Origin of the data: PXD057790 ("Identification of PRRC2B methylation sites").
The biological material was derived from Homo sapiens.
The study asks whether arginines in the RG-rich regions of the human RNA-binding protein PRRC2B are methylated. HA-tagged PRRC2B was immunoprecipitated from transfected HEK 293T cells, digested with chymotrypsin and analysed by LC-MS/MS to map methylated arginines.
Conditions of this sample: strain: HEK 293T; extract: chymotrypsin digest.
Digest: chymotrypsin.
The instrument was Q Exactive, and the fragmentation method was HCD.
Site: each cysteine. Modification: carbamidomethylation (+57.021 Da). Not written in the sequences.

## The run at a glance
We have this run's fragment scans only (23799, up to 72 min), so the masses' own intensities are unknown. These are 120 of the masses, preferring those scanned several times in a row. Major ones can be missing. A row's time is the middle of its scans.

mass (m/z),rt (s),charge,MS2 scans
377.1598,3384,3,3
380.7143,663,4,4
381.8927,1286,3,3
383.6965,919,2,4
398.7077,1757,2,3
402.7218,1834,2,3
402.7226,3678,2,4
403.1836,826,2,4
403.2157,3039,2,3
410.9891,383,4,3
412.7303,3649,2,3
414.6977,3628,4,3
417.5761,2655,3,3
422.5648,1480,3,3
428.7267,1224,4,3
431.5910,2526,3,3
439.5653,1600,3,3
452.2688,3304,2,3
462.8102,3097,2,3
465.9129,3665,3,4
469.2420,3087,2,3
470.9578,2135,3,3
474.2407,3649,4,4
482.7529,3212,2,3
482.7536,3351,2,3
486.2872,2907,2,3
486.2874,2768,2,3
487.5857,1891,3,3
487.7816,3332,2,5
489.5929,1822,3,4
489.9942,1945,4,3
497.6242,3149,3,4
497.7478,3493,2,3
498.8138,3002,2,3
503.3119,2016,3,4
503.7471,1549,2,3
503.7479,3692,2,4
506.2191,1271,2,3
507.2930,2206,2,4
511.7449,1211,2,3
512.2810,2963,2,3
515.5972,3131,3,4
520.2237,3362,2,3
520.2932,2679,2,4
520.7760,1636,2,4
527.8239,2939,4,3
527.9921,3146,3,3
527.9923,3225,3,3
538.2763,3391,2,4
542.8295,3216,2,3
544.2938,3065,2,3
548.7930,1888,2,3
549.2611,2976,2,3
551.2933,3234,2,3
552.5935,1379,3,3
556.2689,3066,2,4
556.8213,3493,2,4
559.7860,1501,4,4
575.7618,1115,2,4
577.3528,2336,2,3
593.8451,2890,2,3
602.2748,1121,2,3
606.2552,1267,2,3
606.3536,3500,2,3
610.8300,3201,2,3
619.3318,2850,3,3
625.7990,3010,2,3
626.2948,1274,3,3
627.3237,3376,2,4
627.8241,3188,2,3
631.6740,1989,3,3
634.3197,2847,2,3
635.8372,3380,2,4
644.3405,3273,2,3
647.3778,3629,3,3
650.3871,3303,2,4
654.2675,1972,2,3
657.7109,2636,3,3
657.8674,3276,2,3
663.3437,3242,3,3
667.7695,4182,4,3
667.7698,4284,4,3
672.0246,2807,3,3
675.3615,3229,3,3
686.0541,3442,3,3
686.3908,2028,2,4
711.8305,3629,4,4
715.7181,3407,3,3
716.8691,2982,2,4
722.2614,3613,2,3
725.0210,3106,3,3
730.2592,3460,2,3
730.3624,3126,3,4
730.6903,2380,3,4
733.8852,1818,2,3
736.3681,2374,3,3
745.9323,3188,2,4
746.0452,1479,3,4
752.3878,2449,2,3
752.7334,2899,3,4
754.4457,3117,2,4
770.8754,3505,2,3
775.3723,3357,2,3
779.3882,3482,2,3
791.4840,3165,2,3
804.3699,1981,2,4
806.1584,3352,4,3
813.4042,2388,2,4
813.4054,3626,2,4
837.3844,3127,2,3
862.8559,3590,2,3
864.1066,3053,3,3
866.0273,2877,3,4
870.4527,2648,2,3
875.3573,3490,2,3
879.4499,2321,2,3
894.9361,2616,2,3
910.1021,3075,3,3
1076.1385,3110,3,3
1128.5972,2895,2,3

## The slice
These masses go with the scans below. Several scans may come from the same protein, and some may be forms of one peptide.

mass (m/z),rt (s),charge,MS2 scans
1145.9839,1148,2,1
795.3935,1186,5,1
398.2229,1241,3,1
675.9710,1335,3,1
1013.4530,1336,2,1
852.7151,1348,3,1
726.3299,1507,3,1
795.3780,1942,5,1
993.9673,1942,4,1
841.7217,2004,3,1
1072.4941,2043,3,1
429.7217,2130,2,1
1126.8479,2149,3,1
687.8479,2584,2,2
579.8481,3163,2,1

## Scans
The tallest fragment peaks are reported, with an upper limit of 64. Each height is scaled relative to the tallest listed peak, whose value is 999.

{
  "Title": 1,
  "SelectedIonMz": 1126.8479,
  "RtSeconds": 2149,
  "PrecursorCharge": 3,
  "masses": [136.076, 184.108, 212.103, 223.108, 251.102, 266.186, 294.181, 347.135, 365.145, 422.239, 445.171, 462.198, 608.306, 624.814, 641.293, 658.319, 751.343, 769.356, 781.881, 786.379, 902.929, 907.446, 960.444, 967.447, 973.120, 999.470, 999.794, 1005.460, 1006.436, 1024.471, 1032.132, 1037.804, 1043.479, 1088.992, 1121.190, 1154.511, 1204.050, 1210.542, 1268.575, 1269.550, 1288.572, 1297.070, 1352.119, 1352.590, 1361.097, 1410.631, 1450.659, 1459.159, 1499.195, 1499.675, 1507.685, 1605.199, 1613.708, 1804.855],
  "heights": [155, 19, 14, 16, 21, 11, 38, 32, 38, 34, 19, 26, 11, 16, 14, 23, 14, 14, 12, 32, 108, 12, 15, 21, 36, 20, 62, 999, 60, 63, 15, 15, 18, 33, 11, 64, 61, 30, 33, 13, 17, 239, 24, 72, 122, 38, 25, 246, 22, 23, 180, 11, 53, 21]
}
Fragment ions:
907.446,y7+
624.814,y10++
781.881,y14++
1804.855,y16+
902.929,y16++
960.444,y17++
1024.471,y19++
1088.992,y20++
1154.511,y21++
1204.050,y22++
1268.575,y23++
1297.070,y24++
1361.097,y25++
1410.631,y26++
1459.159,y27++
1507.685,y28++
1005.460,y28+++
1043.479,y29+++
251.102,b2+
365.145,b3+
462.198,b4+
658.319,b6+
786.379,b7+
1288.572,y24-NH3++
1352.119,y25-H2O++
1352.590,y25-NH3++
1450.659,y27-NH3++
1499.195,y28-NH3++
347.135,b3-H2O+
445.171,b4-NH3+
641.293,b6-NH3+
769.356,b7-NH3+
223.108,a2+
184.108,int. NP-CO
212.103,int. NP
294.181,int. PPV
422.239,int. PPVQ
608.306,int. PPVQGE
136.076,Y immonium
Matches:
- YSNPPVQGEVMEGADNQGAGEQGRPVRQNMY, 0.99

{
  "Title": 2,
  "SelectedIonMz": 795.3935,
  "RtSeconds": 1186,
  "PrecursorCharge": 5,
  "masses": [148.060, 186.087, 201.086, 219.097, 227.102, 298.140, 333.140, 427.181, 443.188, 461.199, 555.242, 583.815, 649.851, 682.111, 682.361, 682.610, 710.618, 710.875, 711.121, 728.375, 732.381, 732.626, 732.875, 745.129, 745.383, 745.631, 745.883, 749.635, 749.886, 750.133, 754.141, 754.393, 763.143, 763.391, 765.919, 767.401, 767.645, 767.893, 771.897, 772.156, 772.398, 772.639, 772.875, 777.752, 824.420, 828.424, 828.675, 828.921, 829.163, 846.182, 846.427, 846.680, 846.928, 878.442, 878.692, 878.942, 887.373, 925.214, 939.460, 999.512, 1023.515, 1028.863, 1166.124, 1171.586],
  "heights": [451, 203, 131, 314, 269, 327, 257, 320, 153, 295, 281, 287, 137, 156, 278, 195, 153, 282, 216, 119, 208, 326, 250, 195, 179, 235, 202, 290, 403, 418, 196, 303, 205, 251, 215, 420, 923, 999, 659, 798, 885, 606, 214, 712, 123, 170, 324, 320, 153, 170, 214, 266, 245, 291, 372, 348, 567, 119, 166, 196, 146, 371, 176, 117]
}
Fragment ions:
148.060,y1+
219.097,y2+
333.140,y4+
461.199,y5+
887.373,y9+
765.919,b12++
1166.124,b20++
777.752,b20+++
1028.863,b28+++
201.086,y2-H2O+
443.188,y5-H2O+
Matches:
- RRRRPENPKPQDGKETKAADPPAENSSAPEAEQGGAE selected as M+2, 0.60

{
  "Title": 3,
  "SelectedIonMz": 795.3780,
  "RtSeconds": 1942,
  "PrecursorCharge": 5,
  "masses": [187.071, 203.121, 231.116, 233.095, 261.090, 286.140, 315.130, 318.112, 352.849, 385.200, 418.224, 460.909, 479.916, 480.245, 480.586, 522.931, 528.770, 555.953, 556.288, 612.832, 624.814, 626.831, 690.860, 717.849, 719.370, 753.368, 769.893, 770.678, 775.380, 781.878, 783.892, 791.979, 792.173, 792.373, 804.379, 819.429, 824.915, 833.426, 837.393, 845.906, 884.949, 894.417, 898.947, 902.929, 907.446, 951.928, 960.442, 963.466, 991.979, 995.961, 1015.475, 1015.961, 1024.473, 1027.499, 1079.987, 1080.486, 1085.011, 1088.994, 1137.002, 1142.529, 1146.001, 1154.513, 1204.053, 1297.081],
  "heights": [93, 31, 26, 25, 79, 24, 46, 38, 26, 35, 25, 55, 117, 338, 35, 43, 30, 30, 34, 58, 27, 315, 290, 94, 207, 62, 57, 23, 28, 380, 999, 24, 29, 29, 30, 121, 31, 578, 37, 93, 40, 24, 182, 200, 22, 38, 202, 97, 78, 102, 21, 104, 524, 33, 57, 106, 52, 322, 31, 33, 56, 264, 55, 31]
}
Relative to scan 1, the neutral mass is about 594.33 Da heavier. Recurring here: scan 1's y14++, y16++, y17++, y19++, y20++, y21++, y22++ and y24++.
Fragment ions:
907.446,y7+
624.814,y10++
717.849,y12++
753.368,y13++
781.878,y14++
845.906,y15++
902.929,y16++
960.442,y17++
995.961,y18++
1024.473,y19++
1088.994,y20++
1154.513,y21++
1204.053,y22++
1297.081,y24++
480.245,b8++
528.770,b9++
352.849,b9+++
385.200,b10+++
626.831,b11++
418.224,b11+++
690.860,b12++
460.909,b12+++
719.370,b13++
479.916,b13+++
783.892,b14++
522.931,b14+++
833.426,b15++
555.953,b15+++
898.947,b16++
963.466,b17++
991.979,b18++
1027.499,b19++
1085.011,b20++
804.379,b22+++
837.393,y15-NH3++
894.417,y16-NH3++
951.928,y17-NH3++
1015.475,y19-H2O++
1015.961,y19-NH3++
1079.987,y20-H2O++
1080.486,y20-NH3++
1146.001,y21-NH3++
775.380,b14-NH3++
824.915,b15-NH3++
791.979,precursor-NH3^5
187.071,int. GE
203.121,int. VM-CO
231.116,int. VM
233.095,int. ME-CO
261.090,int. ME
286.140,int. GEV
315.130,int. QGE
318.112,int. MEG
556.288,b15+++ 13C
792.173,precursor-NH3^5 13C
792.373,precursor-NH3^5 13C2
Matches:
- GRRPQYSNPPVQGEVMEGADNQGAGEQGRPVRQNMY, 0.99

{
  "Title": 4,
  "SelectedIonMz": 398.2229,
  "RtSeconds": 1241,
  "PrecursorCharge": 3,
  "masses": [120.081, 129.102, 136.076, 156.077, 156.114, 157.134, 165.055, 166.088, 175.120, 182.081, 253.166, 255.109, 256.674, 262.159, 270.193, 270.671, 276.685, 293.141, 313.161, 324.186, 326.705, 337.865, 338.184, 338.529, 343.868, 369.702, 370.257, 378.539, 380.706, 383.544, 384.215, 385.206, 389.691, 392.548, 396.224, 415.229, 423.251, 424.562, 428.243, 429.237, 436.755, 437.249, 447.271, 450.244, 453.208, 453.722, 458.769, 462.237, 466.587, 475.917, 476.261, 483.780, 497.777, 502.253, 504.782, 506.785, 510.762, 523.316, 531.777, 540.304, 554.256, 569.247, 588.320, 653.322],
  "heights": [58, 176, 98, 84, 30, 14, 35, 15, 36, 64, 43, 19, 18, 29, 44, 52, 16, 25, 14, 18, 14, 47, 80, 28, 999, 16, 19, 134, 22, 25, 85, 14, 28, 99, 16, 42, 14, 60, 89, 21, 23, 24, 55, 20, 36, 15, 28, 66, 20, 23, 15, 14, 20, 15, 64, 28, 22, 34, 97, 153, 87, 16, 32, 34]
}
Fragment ions:
182.081,y1+
338.184,y2+
453.208,y3+
554.256,y4+
653.322,y5+
462.237,y7++
270.193,b2+
270.671,b4++
428.243,b7++
453.722,y7-NH3++
531.777,y8-NH3++
253.166,b2-NH3+
262.159,b4-NH3++
497.777,b8-NH3++
392.548,precursor-NH3+++
136.076,Y immonium
Matches:
- LRNRVTDRY, 0.99

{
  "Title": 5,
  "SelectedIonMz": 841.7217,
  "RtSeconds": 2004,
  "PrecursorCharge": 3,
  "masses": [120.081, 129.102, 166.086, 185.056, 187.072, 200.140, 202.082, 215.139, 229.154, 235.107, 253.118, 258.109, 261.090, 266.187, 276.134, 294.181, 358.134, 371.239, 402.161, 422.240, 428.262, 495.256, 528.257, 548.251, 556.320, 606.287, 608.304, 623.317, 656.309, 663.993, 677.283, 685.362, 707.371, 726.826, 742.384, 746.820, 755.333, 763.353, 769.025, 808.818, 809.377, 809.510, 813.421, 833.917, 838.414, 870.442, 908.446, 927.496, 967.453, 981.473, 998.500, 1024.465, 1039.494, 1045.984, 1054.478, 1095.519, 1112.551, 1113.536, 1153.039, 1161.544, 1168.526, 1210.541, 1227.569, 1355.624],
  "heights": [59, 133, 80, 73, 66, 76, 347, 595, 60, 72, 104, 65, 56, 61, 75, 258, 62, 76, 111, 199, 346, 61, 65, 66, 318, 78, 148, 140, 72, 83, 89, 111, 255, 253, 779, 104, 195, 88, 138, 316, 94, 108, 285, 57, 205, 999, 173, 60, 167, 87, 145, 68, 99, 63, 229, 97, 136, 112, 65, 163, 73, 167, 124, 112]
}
Fragment ions:
215.139,y2+
371.239,y3+
428.262,y4+
556.320,y5+
685.362,y6+
742.384,y7+
813.421,y8+
870.442,y9+
998.500,y10+
1112.551,y11+
1227.569,y12+
1355.624,y14+
1161.544,y23++
202.082,b2+
495.256,b5+
623.317,b6+
809.377,b8+
908.446,b9+
1039.494,b10+
1168.526,b11+
981.473,y10-NH3+
1095.519,y11-NH3+
1210.541,y12-NH3+
1153.039,y23-NH3++
185.056,b2-NH3+
606.287,b6-NH3+
187.072,int. GE
258.109,int. EQ
261.090,int. ME
294.181,int. PPV
358.134,int. DNQ
422.240,int. PPVQ
608.304,int. PPVQGE
Matches:
- SNPPVQGEVMEGADNQGAGEQGRPV, 0.99

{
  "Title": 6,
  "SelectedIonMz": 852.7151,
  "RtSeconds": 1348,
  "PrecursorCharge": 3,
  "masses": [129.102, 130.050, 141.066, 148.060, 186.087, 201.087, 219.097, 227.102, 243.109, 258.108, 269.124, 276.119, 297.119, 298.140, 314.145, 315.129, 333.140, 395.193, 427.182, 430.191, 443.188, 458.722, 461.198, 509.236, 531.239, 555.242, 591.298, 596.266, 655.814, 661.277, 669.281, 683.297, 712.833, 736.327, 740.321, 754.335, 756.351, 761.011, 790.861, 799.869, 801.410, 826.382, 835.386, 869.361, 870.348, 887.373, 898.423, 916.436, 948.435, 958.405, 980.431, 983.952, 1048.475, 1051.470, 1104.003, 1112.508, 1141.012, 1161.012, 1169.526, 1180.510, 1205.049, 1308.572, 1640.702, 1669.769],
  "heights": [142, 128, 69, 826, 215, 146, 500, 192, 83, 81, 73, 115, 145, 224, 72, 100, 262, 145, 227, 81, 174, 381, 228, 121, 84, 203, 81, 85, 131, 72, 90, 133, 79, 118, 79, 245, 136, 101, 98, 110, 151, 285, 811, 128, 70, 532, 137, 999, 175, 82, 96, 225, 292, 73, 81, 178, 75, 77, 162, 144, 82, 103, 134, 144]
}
Fragment ions:
148.060,y1+
219.097,y2+
276.119,y3+
333.140,y4+
461.198,y5+
661.277,y7+
887.373,y9+
958.405,y10+
1640.702,y17+
430.191,b4+
531.239,b5+
801.410,b8+
916.436,b9+
458.722,b9++
591.298,b12++
655.814,b13++
712.833,b14++
756.351,b15++
799.869,b16++
1669.769,b17+
835.386,b17++
948.435,b19++
983.952,b20++
1048.475,b21++
1112.508,b22++
1141.012,b23++
1169.526,b24++
1205.049,b25++
130.050,y1-H2O+
201.087,y2-H2O+
258.108,y3-H2O+
315.129,y4-H2O+
443.188,y5-H2O+
869.361,y9-H2O+
870.348,y9-NH3+
898.423,b9-H2O+
790.861,b16-H2O++
826.382,b17-H2O++
1161.012,b24-NH3++
186.087,int. QG
227.102,int. PE
243.109,int. QGG
298.140,int. PAE
314.145,int. QGGA
395.193,int. PPAE
427.182,int. PEAE
509.236,int. PPAEN
555.242,int. PEAEQ
596.266,int. PPAENS
Matches:
- DGKETKAADPPAENSSAPEAEQGGAE, 0.99

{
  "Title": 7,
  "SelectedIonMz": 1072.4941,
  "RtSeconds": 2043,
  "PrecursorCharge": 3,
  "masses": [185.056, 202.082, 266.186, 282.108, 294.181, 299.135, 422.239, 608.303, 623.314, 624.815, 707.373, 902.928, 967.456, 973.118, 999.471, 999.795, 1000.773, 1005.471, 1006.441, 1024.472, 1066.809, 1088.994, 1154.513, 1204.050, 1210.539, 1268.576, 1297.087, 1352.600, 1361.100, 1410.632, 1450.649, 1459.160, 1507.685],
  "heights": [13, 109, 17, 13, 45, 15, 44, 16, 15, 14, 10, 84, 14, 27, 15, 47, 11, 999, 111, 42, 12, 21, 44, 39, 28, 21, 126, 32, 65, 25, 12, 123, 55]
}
Against scan 1, this peptide measures about 163.06 Da lighter. The peaks in common include scan 1's y22++, y23++, y24++, y25++, y26++, y27++, y28++ and y28+++. Moved by the same mass: scan 1's b3+ to 202.082 (b2+ here), b4+ to 299.135 (b3+ here), b7+ to 623.314 (b6+ here).
Fragment ions:
624.815,y10++
902.928,y16++
1024.472,y19++
1088.994,y20++
1154.513,y21++
1204.050,y22++
1268.576,y23++
1297.087,y24++
1361.100,y25++
1410.632,y26++
1459.160,y27++
973.118,y27+++
1507.685,y28++
1005.471,y28+++
202.082,b2+
299.135,b3+
623.314,b6+
1352.600,y25-NH3++
1450.649,y27-NH3++
185.056,b2-NH3+
282.108,b3-NH3+
1066.809,precursor-NH3+++
294.181,int. PPV
422.239,int. PPVQ
608.303,int. PPVQGE
Matches:
- SNPPVQGEVMEGADNQGAGEQGRPVRQNMY, 0.90

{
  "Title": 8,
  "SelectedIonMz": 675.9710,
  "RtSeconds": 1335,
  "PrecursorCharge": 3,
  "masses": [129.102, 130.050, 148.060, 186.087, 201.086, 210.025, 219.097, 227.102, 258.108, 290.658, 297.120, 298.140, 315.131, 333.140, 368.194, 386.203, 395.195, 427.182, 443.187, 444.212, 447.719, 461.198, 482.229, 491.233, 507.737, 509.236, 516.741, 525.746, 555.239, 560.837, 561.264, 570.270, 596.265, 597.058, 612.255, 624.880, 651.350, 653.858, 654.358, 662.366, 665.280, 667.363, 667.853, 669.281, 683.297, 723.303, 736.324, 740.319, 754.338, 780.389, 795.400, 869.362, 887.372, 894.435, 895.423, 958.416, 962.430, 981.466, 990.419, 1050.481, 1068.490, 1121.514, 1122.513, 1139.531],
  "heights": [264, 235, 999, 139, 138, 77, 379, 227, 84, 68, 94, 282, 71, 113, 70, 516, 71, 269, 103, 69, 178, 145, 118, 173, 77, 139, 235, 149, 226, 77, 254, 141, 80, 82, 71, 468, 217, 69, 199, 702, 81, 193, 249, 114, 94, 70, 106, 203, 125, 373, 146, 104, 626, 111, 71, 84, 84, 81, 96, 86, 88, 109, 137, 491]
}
Against scan 6, this peptide measures about 530.23 Da lighter. Recurring here: scan 6's y1+, y2+, y4+, y5+, y9+ and y10+. Moved by the same mass, divided by the ion's charge: scan 6's b9+ to 386.203 (b4+ here), b14++ to 447.719 (b9++ here), b15++ to 491.233 (b10++ here), b17+ to 1139.531 (b12+ here), b17++ to 570.270 (b12++ here).
Fragment ions:
148.060,y1+
219.097,y2+
333.140,y4+
461.198,y5+
887.372,y9+
958.416,y10+
386.203,b4+
290.658,b6++
651.350,b7+
780.389,b8+
894.435,b9+
447.719,b9++
981.466,b10+
491.233,b10++
1068.490,b11+
1139.531,b12+
570.270,b12++
130.050,y1-H2O+
201.086,y2-H2O+
258.108,y3-H2O+
315.131,y4-H2O+
443.187,y5-H2O+
869.362,y9-H2O+
368.194,b4-H2O+
482.229,b10-H2O++
1050.481,b11-H2O+
525.746,b11-H2O++
1121.514,b12-H2O+
1122.513,b12-NH3+
561.264,b12-H2O++
186.087,int. QG
227.102,int. PE
298.140,int. PAE
395.195,int. PPAE
427.182,int. PEAE
509.236,int. PPAEN
555.239,int. PEAEQ
596.265,int. PPAENS
Matches:
- KAADPPAENSSAPEAEQGGAE, 0.99

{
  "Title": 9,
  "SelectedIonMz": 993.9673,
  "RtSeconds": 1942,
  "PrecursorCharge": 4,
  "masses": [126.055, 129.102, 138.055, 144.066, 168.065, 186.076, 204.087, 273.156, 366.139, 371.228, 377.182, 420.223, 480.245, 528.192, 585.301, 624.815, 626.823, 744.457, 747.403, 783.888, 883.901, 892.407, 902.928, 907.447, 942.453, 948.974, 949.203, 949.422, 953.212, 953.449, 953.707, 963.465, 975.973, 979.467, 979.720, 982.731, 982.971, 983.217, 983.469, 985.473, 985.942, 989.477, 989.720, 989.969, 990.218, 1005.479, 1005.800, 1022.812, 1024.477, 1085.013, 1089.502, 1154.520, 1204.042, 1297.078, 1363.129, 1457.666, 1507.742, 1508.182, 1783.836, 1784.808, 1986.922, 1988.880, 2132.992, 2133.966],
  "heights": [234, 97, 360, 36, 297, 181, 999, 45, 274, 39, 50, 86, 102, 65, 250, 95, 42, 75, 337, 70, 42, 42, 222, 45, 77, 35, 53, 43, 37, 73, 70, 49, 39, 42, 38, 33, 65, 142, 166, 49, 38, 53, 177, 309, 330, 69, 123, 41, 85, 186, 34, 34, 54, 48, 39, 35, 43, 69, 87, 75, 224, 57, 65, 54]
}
The same neutral mass as scan 3, at another charge and at about the same time. Recurring here: scan 3's b20++, y7+, y10++, y16++, y19++, y21++, y22++ and y24++.
Fragment ions:
907.447,y7+
624.815,y10++
902.928,y16++
1024.477,y19++
1154.520,y21++
1204.042,y22++
1297.078,y24++
1005.479,y28+++
979.720,y35++++
480.245,b8++
626.823,b11++
783.888,b14++
963.465,b17++
1085.013,b20++
1363.129,b26++
1022.812,b29+++
942.453,b8-NH3+
982.971,b18-H2O++
983.469,b18-NH3++
989.477,precursor-H2O++++
989.720,precursor-NH3++++
1986.922,precursor++
989.969,precursor-NH3++++ 13C
990.218,precursor-NH3++++ 13C2
Matches:
- GRRPQYSNPPVQGEVMEGADNQGAGEQGRPVRQNMY, 0.90

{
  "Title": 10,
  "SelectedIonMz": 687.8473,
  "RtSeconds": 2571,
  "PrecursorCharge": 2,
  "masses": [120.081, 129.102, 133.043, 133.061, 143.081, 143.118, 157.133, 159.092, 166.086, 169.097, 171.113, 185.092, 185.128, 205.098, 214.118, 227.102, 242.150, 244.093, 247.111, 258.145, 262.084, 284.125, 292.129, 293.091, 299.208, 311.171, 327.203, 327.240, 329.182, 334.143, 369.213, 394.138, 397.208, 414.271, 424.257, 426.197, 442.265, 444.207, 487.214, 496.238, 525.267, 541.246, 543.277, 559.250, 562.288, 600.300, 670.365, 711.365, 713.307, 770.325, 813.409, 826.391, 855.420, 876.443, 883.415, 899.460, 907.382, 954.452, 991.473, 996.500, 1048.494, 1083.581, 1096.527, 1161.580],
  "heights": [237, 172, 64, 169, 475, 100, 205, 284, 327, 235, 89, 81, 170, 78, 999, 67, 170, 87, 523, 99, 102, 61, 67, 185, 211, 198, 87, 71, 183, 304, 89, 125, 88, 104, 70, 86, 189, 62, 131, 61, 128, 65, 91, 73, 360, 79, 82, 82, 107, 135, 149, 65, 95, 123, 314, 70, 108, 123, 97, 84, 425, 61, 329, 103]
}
Fragment ions:
166.086,y1+
562.288,y5+
876.443,y8+
991.473,y9+
496.238,y9++
1048.494,y10+
1161.580,y11+
143.081,b2+
214.118,b3+
327.203,b4+
813.409,b9+
1096.527,b12+
299.208,a4+
242.150,int. ALG
284.125,int. PEG
397.208,int. PEGI
120.081,F immonium
Matches:
- AAALGDGKEPEGIF, 0.99

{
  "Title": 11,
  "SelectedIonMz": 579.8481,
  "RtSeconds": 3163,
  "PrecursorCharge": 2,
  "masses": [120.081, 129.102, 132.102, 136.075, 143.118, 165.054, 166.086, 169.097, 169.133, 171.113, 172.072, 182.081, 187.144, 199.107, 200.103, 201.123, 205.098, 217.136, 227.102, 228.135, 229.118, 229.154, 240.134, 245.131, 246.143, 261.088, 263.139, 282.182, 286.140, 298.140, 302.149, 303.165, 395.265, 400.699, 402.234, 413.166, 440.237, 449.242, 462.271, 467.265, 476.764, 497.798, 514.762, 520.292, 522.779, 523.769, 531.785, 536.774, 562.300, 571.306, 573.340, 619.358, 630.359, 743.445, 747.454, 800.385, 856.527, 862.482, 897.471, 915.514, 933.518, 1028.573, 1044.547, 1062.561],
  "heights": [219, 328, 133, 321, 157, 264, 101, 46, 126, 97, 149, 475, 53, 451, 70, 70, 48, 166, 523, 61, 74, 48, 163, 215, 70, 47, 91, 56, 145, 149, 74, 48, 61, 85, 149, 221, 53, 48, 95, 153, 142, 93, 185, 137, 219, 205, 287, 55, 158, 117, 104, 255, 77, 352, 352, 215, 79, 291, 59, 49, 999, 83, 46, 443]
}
Fragment ions:
132.102,y1+
246.143,y2+
303.165,y3+
171.113,b2+
462.271,b4+
630.359,b6+
743.445,b7+
856.527,b8+
228.135,y2-H2O+
229.118,y2-NH3+
286.140,y3-NH3+
282.182,b3-NH3+
143.118,a2+
136.075,Y immonium
Matches:
- GLKYPALIGNL, 0.99

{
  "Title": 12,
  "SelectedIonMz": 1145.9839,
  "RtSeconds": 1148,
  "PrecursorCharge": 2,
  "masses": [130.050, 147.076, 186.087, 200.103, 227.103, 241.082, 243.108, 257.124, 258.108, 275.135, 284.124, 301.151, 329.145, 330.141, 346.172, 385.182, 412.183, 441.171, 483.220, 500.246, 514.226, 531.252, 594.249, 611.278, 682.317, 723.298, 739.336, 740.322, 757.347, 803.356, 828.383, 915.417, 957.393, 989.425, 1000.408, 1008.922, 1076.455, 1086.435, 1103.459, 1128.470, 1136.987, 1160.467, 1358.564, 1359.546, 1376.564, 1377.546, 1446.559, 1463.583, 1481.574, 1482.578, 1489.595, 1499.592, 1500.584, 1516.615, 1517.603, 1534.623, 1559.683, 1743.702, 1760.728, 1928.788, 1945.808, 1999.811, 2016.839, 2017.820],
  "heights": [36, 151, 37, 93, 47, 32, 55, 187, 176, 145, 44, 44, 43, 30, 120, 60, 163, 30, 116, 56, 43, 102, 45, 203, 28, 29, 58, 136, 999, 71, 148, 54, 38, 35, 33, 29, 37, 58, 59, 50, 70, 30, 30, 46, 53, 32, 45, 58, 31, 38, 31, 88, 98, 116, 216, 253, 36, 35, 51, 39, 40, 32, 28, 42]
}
Fragment ions:
147.076,y1+
275.135,y2+
346.172,y3+
531.252,y5+
757.347,y7+
828.383,y8+
915.417,y9+
1559.683,y15+
243.108,b2+
330.141,b3+
1103.459,b10+
1376.564,b13+
1463.583,b14+
1534.623,b15+
1760.728,b17+
1945.808,b19+
2016.839,b20+
1008.922,b20++
130.050,y1-NH3+
257.124,y2-H2O+
258.108,y2-NH3+
329.145,y3-NH3+
514.226,y5-NH3+
739.336,y7-H2O+
740.322,y7-NH3+
441.171,b4-H2O+
957.393,b9-NH3+
1086.435,b10-NH3+
1446.559,b14-NH3+
723.298,b14-H2O++
1516.615,b15-H2O+
1517.603,b15-NH3+
1743.702,b17-NH3+
1928.788,b19-NH3+
1999.811,b20-NH3+
1000.408,b20-NH3++
1136.987,precursor-H2O++
186.087,int. GQ
200.103,int. QA
227.103,int. PE
284.124,int. PEG
385.182,int. GQAQ
412.183,int. PEGQ
483.220,int. PEGQA
611.278,int. PEGQAQ
Matches:
- QNSESGEKNEGSESAPEGQAQQ, 0.99

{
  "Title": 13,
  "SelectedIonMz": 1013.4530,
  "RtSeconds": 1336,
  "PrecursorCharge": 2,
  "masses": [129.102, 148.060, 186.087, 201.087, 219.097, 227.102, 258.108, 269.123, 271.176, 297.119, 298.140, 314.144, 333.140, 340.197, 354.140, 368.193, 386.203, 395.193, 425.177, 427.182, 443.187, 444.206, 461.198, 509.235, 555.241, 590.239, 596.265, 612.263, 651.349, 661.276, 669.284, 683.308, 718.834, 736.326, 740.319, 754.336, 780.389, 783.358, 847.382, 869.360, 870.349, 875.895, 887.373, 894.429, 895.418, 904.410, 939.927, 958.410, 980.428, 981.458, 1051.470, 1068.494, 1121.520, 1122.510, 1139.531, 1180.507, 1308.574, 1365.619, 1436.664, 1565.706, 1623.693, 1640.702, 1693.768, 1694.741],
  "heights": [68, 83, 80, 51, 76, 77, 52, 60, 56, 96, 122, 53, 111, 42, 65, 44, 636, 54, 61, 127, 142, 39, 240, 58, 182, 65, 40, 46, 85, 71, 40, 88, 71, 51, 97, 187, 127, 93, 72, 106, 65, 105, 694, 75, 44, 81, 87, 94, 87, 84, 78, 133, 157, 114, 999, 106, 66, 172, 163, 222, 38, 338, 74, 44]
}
Same neutral mass as scan 8, in a different charge state and at about the same time. Shared peaks include scan 8's b11+, b12+, y1+, y2+, y4+, y5+, y9+ and y10+.
Fragment ions:
148.060,y1+
219.097,y2+
333.140,y4+
461.198,y5+
590.239,y6+
661.276,y7+
887.373,y9+
958.410,y10+
1640.702,y17+
271.176,b3+
386.203,b4+
651.349,b7+
780.389,b8+
894.429,b9+
981.458,b10+
1068.494,b11+
1139.531,b12+
1365.619,b14+
1436.664,b15+
718.834,b15++
1565.706,b16+
783.358,b16++
1693.768,b17+
847.382,b17++
875.895,b18++
904.410,b19++
939.927,b20++
201.087,y2-H2O+
258.108,y3-H2O+
443.187,y5-H2O+
869.360,y9-H2O+
870.349,y9-NH3+
368.193,b4-H2O+
1051.470,b11-NH3+
1121.520,b12-H2O+
1122.510,b12-NH3+
186.087,int. QG
227.102,int. PE
298.140,int. PAE
314.144,int. QGGA
395.193,int. PPAE
427.182,int. PEAE
509.235,int. PPAEN
555.241,int. PEAEQ
596.265,int. PPAENS
612.263,int. PEAEQG
Matches:
- KAADPPAENSSAPEAEQGGAE, 0.99

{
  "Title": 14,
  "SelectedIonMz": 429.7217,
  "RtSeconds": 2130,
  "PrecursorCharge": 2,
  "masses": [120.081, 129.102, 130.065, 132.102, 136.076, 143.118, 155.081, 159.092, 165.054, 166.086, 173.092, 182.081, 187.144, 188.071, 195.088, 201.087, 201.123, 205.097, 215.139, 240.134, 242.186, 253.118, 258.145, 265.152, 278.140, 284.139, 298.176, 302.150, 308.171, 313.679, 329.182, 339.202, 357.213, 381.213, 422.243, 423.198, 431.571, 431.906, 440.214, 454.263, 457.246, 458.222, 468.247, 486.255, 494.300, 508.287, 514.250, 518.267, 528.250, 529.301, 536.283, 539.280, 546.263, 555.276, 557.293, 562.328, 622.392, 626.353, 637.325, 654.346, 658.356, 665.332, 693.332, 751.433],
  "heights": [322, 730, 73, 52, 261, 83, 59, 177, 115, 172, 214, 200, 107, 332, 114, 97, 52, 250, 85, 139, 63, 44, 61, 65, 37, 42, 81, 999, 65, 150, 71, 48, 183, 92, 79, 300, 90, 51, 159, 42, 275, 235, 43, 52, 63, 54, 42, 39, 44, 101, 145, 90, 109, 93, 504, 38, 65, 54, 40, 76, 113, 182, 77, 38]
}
Fragment ions:
205.097,y1+
302.150,y2+
658.356,y5+
201.087,b2+
329.182,b3+
458.222,b4+
557.293,b5+
654.346,b6+
284.139,y2-H2O+
440.214,b4-H2O+
539.280,b5-H2O+
173.092,a2+
529.301,a5+
626.353,a6+
339.202,int. KEV-H2O
357.213,int. KEV
454.263,int. KEVP
486.255,int. EKEV
159.092,W immonium
Matches:
- AEKEVPW, 0.80

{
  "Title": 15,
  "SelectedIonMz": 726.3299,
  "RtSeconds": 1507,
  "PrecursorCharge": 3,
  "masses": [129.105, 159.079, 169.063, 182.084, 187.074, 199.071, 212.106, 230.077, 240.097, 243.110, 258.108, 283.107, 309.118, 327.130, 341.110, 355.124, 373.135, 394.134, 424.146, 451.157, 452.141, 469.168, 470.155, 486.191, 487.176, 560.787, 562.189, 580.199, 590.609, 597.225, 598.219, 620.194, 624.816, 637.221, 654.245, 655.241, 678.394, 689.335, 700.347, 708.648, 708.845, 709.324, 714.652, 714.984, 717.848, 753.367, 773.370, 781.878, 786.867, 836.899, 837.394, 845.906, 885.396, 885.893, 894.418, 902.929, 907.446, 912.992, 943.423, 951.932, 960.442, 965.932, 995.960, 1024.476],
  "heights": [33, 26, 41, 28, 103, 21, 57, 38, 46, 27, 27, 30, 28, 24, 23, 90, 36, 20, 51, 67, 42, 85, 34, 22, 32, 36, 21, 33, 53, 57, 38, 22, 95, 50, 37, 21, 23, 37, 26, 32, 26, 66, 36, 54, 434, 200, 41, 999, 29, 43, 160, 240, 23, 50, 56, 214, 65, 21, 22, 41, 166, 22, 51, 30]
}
Against scan 7, this peptide measures about 1038.49 Da lighter. The peaks in common include scan 7's y10++, y16++ and y19++.
Fragment ions:
907.446,y7+
560.787,y9++
624.816,y10++
689.335,y11++
717.848,y12++
753.367,y13++
781.878,y14++
845.906,y15++
902.929,y16++
960.442,y17++
995.960,y18++
1024.476,y19++
258.108,b3+
373.135,b4+
487.176,b5+
708.845,y12-H2O++
773.370,y14-NH3++
836.899,y15-H2O++
837.394,y15-NH3++
894.418,y16-NH3++
951.932,y17-NH3++
240.097,b3-H2O+
355.124,b4-H2O+
469.168,b5-H2O+
470.155,b5-NH3+
597.225,b6-H2O+
654.245,b7-H2O+
230.077,int. DN
243.110,int. NQ
Matches:
- EGADNQGAGEQGRPVRQNMY, 0.99

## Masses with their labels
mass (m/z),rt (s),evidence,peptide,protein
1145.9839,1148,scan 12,QNSESGEKNEGSESAPEGQAQQ,YBX1
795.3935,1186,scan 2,RRRRPENPKPQDGKETKAADPPAENSSAPEAEQGGAE selected as M+2 (uncertain),"YBX1, if the peptide is right"
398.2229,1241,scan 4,LRNRVTDRY,MRPL20
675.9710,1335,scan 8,KAADPPAENSSAPEAEQGGAE,YBX1
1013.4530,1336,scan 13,KAADPPAENSSAPEAEQGGAE,YBX1
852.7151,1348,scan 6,DGKETKAADPPAENSSAPEAEQGGAE,YBX1
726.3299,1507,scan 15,EGADNQGAGEQGRPVRQNMY,YBX1
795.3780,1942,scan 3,GRRPQYSNPPVQGEVMEGADNQGAGEQGRPVRQNMY,YBX1
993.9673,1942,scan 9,GRRPQYSNPPVQGEVMEGADNQGAGEQGRPVRQNMY,YBX1
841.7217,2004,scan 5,SNPPVQGEVMEGADNQGAGEQGRPV,YBX1
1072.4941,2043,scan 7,SNPPVQGEVMEGADNQGAGEQGRPVRQNMY,YBX1
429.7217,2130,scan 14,AEKEVPW (uncertain),-
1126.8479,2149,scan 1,YSNPPVQGEVMEGADNQGAGEQGRPVRQNMY,YBX1
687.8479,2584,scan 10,AAALGDGKEPEGIF,MRPL20
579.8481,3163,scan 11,GLKYPALIGNL,MRPL20

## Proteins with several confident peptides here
- Scans 1, 3, 5, 6, 7, 8, 9, 12, 13 and 15: 8 peptides of Y-box-binding protein 1 (YBX1, P67809). These scans cover residues 163-184, 203-238 and 299-324 of its 324 residues. Scan 2 may belong here too.
- Scans 4, 10 and 11: 3 peptides of Large ribosomal subunit protein bL20m (MRPL20, Q9BYC9). These scans cover residues 10-18, 80-90 and 129-142 of its 149 residues.